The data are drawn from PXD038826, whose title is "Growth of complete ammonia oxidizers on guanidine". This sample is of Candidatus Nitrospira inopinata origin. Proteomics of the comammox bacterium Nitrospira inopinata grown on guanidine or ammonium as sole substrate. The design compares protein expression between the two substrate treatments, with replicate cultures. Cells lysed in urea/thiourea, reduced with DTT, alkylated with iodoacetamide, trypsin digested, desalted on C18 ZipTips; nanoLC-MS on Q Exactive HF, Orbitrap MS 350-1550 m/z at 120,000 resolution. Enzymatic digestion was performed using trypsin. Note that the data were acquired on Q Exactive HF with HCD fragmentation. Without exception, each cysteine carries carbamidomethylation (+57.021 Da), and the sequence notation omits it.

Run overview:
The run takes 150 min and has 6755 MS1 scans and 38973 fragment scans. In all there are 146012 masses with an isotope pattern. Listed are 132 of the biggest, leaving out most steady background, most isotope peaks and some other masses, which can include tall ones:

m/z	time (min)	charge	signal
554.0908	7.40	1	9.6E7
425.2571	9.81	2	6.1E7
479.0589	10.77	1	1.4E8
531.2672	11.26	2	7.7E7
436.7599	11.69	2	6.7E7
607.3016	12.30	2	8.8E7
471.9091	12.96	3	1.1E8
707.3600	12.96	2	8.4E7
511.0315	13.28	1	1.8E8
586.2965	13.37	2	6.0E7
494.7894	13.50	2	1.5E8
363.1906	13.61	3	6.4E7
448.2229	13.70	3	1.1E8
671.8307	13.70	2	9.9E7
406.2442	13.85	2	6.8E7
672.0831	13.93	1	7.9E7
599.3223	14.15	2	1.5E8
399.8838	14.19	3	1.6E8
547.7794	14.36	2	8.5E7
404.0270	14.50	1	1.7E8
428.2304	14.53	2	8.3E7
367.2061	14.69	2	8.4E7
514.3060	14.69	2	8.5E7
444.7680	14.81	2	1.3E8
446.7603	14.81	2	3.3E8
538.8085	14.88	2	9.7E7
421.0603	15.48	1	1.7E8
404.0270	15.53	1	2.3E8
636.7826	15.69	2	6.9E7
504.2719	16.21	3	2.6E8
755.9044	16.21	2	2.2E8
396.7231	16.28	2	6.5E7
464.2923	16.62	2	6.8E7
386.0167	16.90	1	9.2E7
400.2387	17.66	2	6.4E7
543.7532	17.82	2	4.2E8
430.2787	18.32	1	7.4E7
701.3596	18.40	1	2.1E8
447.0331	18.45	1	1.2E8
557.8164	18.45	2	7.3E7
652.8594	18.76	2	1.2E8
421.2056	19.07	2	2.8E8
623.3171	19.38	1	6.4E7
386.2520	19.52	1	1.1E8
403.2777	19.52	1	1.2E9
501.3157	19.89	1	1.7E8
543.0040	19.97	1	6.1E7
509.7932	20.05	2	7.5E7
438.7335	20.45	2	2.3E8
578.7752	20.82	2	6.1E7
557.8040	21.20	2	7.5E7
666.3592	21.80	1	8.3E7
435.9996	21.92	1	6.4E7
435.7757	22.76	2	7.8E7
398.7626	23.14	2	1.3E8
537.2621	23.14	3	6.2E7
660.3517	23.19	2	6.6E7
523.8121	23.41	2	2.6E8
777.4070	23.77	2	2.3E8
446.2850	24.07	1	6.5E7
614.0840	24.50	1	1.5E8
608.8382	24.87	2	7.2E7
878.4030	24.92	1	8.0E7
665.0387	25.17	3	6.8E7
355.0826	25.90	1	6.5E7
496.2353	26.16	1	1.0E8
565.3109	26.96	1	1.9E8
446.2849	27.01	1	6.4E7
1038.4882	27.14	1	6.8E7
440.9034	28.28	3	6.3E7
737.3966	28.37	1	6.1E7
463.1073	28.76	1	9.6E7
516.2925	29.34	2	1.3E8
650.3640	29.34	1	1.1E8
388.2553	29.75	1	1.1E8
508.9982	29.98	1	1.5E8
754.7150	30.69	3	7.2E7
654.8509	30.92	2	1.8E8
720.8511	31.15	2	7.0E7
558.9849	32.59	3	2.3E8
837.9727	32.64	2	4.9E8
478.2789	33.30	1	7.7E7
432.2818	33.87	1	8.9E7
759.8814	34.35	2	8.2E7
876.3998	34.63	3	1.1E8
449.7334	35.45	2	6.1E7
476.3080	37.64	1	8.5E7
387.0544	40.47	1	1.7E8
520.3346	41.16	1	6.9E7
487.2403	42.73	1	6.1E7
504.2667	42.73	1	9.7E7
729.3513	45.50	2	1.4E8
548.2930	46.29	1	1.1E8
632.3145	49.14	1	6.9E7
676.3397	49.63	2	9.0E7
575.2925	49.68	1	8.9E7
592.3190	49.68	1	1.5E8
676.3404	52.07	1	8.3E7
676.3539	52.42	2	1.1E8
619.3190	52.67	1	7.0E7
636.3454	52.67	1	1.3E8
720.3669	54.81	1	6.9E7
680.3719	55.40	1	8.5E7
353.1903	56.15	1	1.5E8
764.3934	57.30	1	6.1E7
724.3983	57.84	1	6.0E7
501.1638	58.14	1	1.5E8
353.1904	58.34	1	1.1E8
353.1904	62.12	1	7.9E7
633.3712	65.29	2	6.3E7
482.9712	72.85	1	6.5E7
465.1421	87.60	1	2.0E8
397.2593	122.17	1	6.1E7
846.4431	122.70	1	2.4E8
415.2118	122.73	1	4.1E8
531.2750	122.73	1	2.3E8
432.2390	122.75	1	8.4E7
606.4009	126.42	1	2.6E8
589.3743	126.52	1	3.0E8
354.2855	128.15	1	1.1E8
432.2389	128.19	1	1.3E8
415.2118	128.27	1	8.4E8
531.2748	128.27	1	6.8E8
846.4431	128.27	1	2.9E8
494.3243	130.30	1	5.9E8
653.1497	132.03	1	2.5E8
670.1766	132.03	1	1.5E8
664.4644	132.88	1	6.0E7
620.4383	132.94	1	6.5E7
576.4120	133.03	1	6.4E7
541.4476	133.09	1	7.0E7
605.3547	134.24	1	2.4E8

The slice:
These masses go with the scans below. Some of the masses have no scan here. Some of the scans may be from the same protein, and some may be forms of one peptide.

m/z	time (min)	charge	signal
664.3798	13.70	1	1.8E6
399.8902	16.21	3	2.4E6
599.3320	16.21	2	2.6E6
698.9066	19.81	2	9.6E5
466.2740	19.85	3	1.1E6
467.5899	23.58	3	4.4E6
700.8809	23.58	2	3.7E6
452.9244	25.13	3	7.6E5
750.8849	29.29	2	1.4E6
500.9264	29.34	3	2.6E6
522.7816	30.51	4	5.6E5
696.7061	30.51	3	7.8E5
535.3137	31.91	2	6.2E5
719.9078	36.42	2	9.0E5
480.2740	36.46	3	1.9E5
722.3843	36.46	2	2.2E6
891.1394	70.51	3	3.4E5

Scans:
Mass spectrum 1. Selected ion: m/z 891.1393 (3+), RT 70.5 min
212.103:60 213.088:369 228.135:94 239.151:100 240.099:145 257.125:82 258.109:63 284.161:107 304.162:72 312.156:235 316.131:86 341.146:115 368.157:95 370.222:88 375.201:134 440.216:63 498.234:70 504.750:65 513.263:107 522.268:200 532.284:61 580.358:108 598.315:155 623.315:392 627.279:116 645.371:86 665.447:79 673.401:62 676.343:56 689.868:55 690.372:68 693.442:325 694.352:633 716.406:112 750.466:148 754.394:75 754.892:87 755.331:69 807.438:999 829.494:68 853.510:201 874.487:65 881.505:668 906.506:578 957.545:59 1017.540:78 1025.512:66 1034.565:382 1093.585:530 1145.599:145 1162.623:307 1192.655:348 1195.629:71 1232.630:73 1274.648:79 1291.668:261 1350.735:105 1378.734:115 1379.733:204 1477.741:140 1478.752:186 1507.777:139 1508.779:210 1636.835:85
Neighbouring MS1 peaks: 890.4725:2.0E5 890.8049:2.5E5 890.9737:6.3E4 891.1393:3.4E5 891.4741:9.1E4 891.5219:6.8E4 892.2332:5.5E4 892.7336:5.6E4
Possible identities:
- VRNPLLGMPDVWEQQVLATFAER picked at isotope +2 0.99
Fragment matches:
  304.162 y2
  375.201 y3
  522.268 y4
  623.315 y5
  694.352 y6
  807.438 y7
  906.506 y8
  1034.565 y9
  1162.623 y10
  1291.668 y11
  1477.741 y12
  370.222 b3
  580.358 b5
  693.442 b6
  750.466 b7
  881.505 b8
  1093.585 b10
  1192.655 b11
  1378.734 b12
  689.868 b12(2+)
  1507.777 b13
  754.394 b13(2+)
  676.343 y6-H2O
  1017.540 y9-NH3
  1145.599 y10-NH3
  1274.648 y11-NH3
  239.151 b2-NH3
  665.447 a6
  853.510 a8
  1350.735 a12
  212.103 internal-NP
  213.088 internal-PD
  228.135 internal-QV
  240.099 internal-EQ-H2O
  257.125 internal-QQ
  258.109 internal-EQ
  312.156 internal-PDV
  316.131 internal-WE
  498.234 internal-PDVW
  627.279 internal-PDVWE
  690.372 b12(2+) iso1
  754.892 b13(2+) iso1
  1379.733 b12 iso1
  1478.752 y12 iso1
  1508.779 b13 iso1

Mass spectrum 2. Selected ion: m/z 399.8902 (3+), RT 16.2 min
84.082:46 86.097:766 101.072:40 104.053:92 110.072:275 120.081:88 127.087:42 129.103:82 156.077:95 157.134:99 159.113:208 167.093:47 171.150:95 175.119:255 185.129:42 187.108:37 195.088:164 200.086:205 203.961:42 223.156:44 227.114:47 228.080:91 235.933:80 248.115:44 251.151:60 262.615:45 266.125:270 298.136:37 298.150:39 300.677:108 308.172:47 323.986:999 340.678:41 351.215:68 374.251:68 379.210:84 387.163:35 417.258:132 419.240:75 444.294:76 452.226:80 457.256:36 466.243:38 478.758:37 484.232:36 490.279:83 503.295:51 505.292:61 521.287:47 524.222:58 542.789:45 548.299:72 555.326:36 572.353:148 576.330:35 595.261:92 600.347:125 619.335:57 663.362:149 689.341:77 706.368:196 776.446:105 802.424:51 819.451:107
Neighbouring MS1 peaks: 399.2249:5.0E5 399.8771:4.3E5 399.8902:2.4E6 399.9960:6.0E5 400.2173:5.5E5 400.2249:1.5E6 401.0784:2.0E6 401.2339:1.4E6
Possible identities:
- LAGHLSAMAK[Carbamyl]R 0.85
- other 0.15
Fragment matches:
  175.119 y1
  417.258 y3
  548.299 y4
  619.335 y5
  706.368 y6
  819.451 y7
  478.758 y8(2+)
  542.789 y10(2+)
  185.129 b2
  379.210 b4
  689.341 y6-NH3
  802.424 y7-NH3
  157.134 a2
  351.215 a4
  266.125 internal-AGH
  308.172 internal-GHL
  86.097 imm(L/I)
  104.053 imm(M)
  110.072 imm(H)

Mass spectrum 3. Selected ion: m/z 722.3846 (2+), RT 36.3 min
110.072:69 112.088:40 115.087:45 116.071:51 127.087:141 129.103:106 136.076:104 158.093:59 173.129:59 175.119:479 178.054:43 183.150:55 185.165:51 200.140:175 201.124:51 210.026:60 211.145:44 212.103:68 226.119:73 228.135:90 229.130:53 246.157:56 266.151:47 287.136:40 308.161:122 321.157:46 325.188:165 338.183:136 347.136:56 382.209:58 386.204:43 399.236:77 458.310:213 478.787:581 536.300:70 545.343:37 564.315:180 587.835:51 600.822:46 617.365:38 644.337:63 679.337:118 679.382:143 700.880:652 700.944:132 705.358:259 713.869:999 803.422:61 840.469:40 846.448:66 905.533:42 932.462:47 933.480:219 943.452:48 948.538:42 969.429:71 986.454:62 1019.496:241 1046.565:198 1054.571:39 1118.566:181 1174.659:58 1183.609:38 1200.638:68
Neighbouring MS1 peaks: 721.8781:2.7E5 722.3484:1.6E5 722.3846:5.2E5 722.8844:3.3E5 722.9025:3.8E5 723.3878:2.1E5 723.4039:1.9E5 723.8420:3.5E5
Possible identities:
- [Carbamyl]-TVEDVRQDLVAR 0.85
- other 0.15
Fragment matches:
  175.119 y1
  246.157 y2
  458.310 y4
  478.787 y8(2+)
  536.300 y9(2+)
  1200.638 y10
  600.822 y10(2+)
  986.454 b8
  158.093 y1-NH3
  229.130 y2-NH3
  840.469 y7-NH3
  1054.571 y9-NH3
  1183.609 y10-NH3
  226.119 b2-H2O
  969.429 b8-NH3
  713.869 prec-NH3(2+)
  112.088 imm(R-NH3)

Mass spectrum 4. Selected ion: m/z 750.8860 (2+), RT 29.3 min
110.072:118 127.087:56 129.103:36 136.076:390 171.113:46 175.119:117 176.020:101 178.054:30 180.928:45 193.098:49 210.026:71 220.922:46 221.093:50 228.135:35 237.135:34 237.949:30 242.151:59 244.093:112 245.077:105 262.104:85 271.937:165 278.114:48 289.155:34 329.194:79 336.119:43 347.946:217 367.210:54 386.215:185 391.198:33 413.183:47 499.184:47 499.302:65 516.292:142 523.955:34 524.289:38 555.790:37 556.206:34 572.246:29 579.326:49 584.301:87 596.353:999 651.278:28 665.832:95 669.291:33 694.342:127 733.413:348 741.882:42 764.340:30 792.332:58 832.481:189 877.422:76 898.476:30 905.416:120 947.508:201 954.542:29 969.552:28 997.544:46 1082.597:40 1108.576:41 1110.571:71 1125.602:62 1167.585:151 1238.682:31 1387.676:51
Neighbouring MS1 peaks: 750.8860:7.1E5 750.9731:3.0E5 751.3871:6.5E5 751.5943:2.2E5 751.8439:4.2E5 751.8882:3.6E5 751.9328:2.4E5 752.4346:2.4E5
Possible identities:
- IGYGYDVHPLGPGR 0.99
Fragment matches:
  175.119 y1
  329.194 y3
  386.215 y4
  499.302 y5
  596.353 y6
  733.413 y7
  367.210 y7(2+)
  832.481 y8
  947.508 y9
  1110.571 y10
  555.790 y10(2+)
  1167.585 y11
  584.301 y11(2+)
  665.832 y12(2+)
  1387.676 y13
  694.342 y13(2+)
  171.113 b2
  391.198 b4
  669.291 b6
  905.416 b8
  579.326 y6-NH3
  651.278 b6-H2O
  877.422 a8
  741.882 prec-H2O(2+)
  193.098 internal-GY-CO
  221.093 internal-GY
  237.135 internal-VH
  278.114 internal-GYG
  336.119 internal-GYD
  499.184 internal-YGYD
  110.072 imm(H)
  136.076 imm(Y)

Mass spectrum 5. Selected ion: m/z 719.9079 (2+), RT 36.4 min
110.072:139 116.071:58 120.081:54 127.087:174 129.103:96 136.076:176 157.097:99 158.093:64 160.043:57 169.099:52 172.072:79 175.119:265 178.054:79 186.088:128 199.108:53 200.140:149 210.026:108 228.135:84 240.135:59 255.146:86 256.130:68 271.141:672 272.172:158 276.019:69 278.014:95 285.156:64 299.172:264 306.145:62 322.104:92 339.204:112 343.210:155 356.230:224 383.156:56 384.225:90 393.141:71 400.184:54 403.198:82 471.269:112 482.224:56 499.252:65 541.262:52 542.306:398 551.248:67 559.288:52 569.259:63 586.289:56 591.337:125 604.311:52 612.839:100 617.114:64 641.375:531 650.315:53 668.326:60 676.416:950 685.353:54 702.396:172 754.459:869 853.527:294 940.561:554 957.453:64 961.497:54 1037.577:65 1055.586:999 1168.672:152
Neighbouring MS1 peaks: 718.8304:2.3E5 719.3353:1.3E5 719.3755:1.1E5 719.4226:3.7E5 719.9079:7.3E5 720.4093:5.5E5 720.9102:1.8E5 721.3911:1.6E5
Possible identities:
- VGNIDSVIVAQAPR 0.99
Fragment matches:
  175.119 y1
  272.172 y2
  343.210 y3
  471.269 y4
  542.306 y5
  641.375 y6
  754.459 y7
  853.527 y8
  940.561 y9
  1055.586 y10
  1168.672 y11
  157.097 b2
  271.141 b3
  384.225 b4
  499.252 b5
  586.289 b6
  685.353 b7
  158.093 y1-NH3
  255.146 y2-NH3
  1037.577 y10-H2O
  482.224 b5-NH3
  569.259 b6-NH3
  668.326 b7-NH3
  129.103 a2
  356.230 a4
  169.099 internal-AP
  172.072 internal-GN
  200.140 internal-NI-CO
  228.135 internal-NI
  285.156 internal-GNI
  299.172 internal-VAQ
  400.184 internal-GNID

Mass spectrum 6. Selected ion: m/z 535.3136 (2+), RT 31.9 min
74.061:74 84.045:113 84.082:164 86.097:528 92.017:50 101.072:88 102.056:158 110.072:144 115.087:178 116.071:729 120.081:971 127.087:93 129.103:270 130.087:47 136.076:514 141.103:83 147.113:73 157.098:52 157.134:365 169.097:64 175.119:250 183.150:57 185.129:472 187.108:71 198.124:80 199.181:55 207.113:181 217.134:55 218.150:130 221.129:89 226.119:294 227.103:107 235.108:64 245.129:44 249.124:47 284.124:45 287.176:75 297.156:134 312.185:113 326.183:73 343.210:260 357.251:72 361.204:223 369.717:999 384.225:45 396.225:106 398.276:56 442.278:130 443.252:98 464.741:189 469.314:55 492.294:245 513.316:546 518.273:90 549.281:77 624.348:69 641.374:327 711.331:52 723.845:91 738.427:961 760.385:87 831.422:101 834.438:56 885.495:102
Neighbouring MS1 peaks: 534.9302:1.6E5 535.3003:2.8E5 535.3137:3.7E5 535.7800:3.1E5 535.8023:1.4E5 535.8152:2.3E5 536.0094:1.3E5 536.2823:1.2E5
Possible identities:
- ALFPQAVPAR 0.99
Fragment matches:
  175.119 y1
  343.210 y3
  442.278 y4
  513.316 y5
  641.374 y6
  738.427 y7
  369.717 y7(2+)
  885.495 y8
  443.252 y8(2+)
  185.129 b2
  326.183 y3-NH3
  624.348 y6-NH3
  361.204 y7-NH3(2+)
  157.134 a2
  141.103 internal-PA-CO
  169.097 internal-PA
  198.124 internal-PQ-CO
  217.134 internal-FP-CO
  226.119 internal-PQ
  245.129 internal-FP
  297.156 internal-PQA
  396.225 internal-PQAV
  84.045 imm(Q-NH3)
  86.097 imm(L/I)
  101.072 imm(Q)
  120.081 imm(F)

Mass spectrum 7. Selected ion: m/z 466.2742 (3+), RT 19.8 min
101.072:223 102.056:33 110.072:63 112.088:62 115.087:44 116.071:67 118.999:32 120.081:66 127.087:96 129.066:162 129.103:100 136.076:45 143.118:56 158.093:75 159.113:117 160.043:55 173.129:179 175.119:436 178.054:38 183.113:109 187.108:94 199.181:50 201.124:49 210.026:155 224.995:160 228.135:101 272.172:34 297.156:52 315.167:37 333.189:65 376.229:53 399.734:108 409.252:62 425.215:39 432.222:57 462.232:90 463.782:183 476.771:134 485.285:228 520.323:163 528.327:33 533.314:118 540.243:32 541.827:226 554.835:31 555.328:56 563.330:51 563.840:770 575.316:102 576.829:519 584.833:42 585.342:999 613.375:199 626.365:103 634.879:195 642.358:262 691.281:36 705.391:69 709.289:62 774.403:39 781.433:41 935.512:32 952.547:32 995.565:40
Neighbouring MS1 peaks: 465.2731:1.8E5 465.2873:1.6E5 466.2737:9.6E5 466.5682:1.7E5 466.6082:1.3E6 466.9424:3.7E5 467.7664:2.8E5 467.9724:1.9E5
Possible identities:
- GAVSIK[Carbamyl]RPLGAER 0.90
Fragment matches:
  175.119 y1
  432.222 y4
  642.358 y6
  399.734 y7(2+)
  485.285 y8(2+)
  541.827 y9(2+)
  585.342 y10(2+)
  634.879 y11(2+)
  129.066 b2
  228.135 b3
  315.167 b4
  158.093 y1-NH3
  781.433 y7-NH3
  476.771 y8-NH3(2+)
  533.314 y9-NH3(2+)
  576.829 y10-NH3(2+)
  626.365 y11-NH3(2+)
  297.156 b4-H2O
  101.072 a2
  159.113 internal-VS-CO
  173.129 internal-SI-CO
  183.113 internal-SI-H2O
  187.108 internal-VS
  201.124 internal-SI
  528.327 internal-SIK[Carbamyl]R
  102.056 imm(E)
  112.088 imm(R-NH3)

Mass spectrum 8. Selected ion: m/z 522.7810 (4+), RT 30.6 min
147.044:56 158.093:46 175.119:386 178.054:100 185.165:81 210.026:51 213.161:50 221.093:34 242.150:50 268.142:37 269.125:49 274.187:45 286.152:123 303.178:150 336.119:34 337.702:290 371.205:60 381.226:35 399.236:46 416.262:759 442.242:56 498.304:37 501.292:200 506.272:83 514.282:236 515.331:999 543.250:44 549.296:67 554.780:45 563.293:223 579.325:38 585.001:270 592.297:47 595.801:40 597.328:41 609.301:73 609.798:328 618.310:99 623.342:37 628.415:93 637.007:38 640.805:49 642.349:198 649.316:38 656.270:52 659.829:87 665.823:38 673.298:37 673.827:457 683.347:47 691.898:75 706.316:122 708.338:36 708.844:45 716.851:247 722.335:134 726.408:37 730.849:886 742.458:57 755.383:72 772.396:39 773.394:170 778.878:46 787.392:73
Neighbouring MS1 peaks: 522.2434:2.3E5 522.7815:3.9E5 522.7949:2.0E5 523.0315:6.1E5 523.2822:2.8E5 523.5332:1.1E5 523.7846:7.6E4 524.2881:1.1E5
Possible identities:
- YGDVRN[Deamidated]GRGLEQNIVLQR 0.98
Fragment matches:
  175.119 y1
  303.178 y2
  416.262 y3
  515.331 y4
  628.415 y5
  742.458 y6
  691.898 y12(2+)
  585.001 y15(3+)
  623.342 y16(3+)
  642.349 y17(3+)
  221.093 b2
  336.119 b3
  706.316 b6
  609.798 b11(2+)
  673.827 b12(2+)
  730.849 b13(2+)
  787.392 b14(2+)
  158.093 y1-NH3
  286.152 y2-NH3
  399.236 y3-NH3
  498.304 y4-NH3
  722.335 b13-NH3(2+)
  778.878 b14-NH3(2+)
  185.165 internal-IV-CO
  213.161 internal-IV
  242.150 internal-LQ
  371.205 internal-DVR

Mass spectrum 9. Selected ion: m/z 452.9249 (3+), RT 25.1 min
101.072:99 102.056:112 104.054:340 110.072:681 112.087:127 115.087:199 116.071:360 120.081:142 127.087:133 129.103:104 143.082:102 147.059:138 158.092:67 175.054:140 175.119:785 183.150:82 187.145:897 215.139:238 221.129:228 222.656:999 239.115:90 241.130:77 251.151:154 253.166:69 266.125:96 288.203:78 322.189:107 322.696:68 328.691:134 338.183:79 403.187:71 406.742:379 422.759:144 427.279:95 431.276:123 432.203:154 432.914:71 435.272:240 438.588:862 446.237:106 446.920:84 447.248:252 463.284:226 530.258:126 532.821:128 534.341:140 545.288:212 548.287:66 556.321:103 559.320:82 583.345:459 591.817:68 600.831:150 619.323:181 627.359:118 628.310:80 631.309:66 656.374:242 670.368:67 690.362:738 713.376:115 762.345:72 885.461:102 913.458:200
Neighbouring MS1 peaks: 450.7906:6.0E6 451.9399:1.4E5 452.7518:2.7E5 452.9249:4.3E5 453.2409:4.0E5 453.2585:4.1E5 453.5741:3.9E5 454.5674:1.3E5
Possible identities:
- [Carbamyl]-MTRLPAAEIRR 0.75
- other 0.25
Fragment matches:
  175.119 y1
  222.656 y3(2+)
  322.696 y5(2+)
  406.742 y7(2+)
  463.284 y8(2+)
  175.054 b1
  432.203 b3
  545.288 b4
  713.376 b6
  913.458 b8
  158.092 y1-NH3
  427.279 y3-NH3
  556.321 y4-NH3
  627.359 y5-NH3
  532.821 y9-NH3(2+)
  583.345 y10-NH3(2+)
  147.059 a1
  885.461 a8
  446.920 prec-H2O(3+)
  447.248 prec-NH3(3+)
  102.056 imm(E)
  104.054 imm(M)
  112.087 imm(R-NH3)

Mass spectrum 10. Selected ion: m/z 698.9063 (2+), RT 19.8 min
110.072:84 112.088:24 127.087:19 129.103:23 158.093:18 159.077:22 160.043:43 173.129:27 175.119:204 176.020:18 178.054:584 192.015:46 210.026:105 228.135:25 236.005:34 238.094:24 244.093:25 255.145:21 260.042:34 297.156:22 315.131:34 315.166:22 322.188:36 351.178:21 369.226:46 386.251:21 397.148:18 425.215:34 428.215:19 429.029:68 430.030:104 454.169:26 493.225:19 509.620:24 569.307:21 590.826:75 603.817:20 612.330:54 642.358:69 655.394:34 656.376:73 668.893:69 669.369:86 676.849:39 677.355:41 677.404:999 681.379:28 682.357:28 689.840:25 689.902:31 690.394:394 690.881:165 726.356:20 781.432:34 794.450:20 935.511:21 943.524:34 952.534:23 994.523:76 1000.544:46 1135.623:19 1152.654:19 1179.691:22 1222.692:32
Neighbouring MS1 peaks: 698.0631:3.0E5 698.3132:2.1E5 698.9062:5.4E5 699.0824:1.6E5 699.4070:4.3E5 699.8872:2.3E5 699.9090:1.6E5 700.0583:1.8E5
Possible identities:
- GAVSIK[Carbamyl]RPLGAER 0.40
- other 0.60
Fragment matches:
  175.119 y1
  642.358 y6
  228.135 b3
  315.166 b4
  1222.692 b12
  158.093 y1-NH3
  781.432 y7-NH3
  952.534 y8-NH3
  1152.654 y10-NH3
  297.156 b4-H2O
  369.226 b7-H2O(2+)
  689.902 prec-H2O(2+)
  690.394 prec-NH3(2+)
  112.088 imm(R-NH3)

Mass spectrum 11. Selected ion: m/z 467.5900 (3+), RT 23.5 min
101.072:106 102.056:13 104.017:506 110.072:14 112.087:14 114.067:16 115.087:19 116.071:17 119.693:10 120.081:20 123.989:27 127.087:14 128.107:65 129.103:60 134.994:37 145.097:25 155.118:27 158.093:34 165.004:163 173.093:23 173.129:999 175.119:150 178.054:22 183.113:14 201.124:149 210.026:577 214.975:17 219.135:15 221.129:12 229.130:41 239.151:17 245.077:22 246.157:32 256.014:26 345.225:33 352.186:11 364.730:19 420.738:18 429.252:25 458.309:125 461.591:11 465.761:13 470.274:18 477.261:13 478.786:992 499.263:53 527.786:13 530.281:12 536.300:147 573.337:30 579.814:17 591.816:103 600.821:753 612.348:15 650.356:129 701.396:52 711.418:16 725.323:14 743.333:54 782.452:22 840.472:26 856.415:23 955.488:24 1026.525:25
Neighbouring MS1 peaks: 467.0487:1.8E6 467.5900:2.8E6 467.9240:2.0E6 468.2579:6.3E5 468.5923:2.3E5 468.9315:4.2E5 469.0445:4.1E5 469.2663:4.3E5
Compared with scan 3, the neutral mass is about 43.01 Da lighter. Shared peaks include that scan's y1, y2, y4, y8(2+), y9(2+) and y10(2+).
Possible identities:
- TVEDVRQDLVAR 0.99
Fragment matches:
  175.119 y1
  246.157 y2
  345.225 y3
  458.309 y4
  573.337 y5
  701.396 y6
  429.252 y7(2+)
  478.786 y8(2+)
  536.300 y9(2+)
  600.821 y10(2+)
  650.356 y11(2+)
  201.124 b2
  158.093 y1-NH3
  229.130 y2-NH3
  840.472 y7-NH3
  420.738 y7-NH3(2+)
  470.274 y8-NH3(2+)
  527.786 y9-NH3(2+)
  591.816 y10-H2O(2+)
  183.113 b2-H2O
  173.129 a2
  245.077 internal-ED
  499.263 internal-DVRQ
  101.072 imm(Q)
  102.056 imm(E)
  112.087 imm(R-NH3)

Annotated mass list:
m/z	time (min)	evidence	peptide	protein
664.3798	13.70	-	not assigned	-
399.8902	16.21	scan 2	LAGHLSAMAK[Carbamyl]R	ispF
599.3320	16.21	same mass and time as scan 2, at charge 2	LAGHLSAMAK[Carbamyl]R	ispF
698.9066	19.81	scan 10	GAVSIK[Carbamyl]RPLGAER (only a guess)	Tll0287-like domain-containing protein (A0A0S4KMB6), if the peptide is right
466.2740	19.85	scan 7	GAVSIK[Carbamyl]RPLGAER	Tll0287-like domain-containing protein (A0A0S4KMB6)
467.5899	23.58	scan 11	TVEDVRQDLVAR	Uncharacterized protein (A0A0S4KPX6)
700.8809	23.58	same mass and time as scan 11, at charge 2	TVEDVRQDLVAR	Uncharacterized protein (A0A0S4KPX6)
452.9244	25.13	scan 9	[Carbamyl]-MTRLPAAEIRR (uncertain)	nadC, if the peptide is right
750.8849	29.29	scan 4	IGYGYDVHPLGPGR	ispF
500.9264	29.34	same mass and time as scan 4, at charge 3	IGYGYDVHPLGPGR	ispF
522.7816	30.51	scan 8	YGDVRN[Deamidated]GRGLEQNIVLQR	Uncharacterized protein (A0A0S4KPX6)
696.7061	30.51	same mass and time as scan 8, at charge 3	YGDVRN[Deamidated]GRGLEQNIVLQR	Uncharacterized protein (A0A0S4KPX6)
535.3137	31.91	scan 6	ALFPQAVPAR	nadC
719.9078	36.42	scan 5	VGNIDSVIVAQAPR	ispF
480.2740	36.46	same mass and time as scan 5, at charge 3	VGNIDSVIVAQAPR	ispF
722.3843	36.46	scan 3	[Carbamyl]-TVEDVRQDLVAR	Uncharacterized protein (A0A0S4KPX6)
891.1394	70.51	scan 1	VRNPLLGMPDVWEQQVLATFAER picked at isotope +2	Tll0287-like domain-containing protein (A0A0S4KMB6)

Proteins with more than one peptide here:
- Scans 1 and 7: 2 peptides of Tll0287-like domain-containing protein (NITINOP_0626, A0A0S4KMB6, Candidatus Nitrospira). These scans cover residues 94-116 and 189-201 of its 201 residues. Scan 10 may belong here too.
- Scans 2, 4 and 5: 3 peptides of 2-C-methyl-D-erythritol 2,4-cyclodiphosphate synthase (ispF, A0A0S4KXW8, Candidatus Nitrospira). These scans cover residues 3-16 and 91-115 of its 157 residues.
- Scans 3, 8 and 11: 2 peptides of Uncharacterized protein (NITINOP_0409, A0A0S4KPX6, Candidatus Nitrospira). These scans cover residues 98-109 and 187-204 of its 211 residues.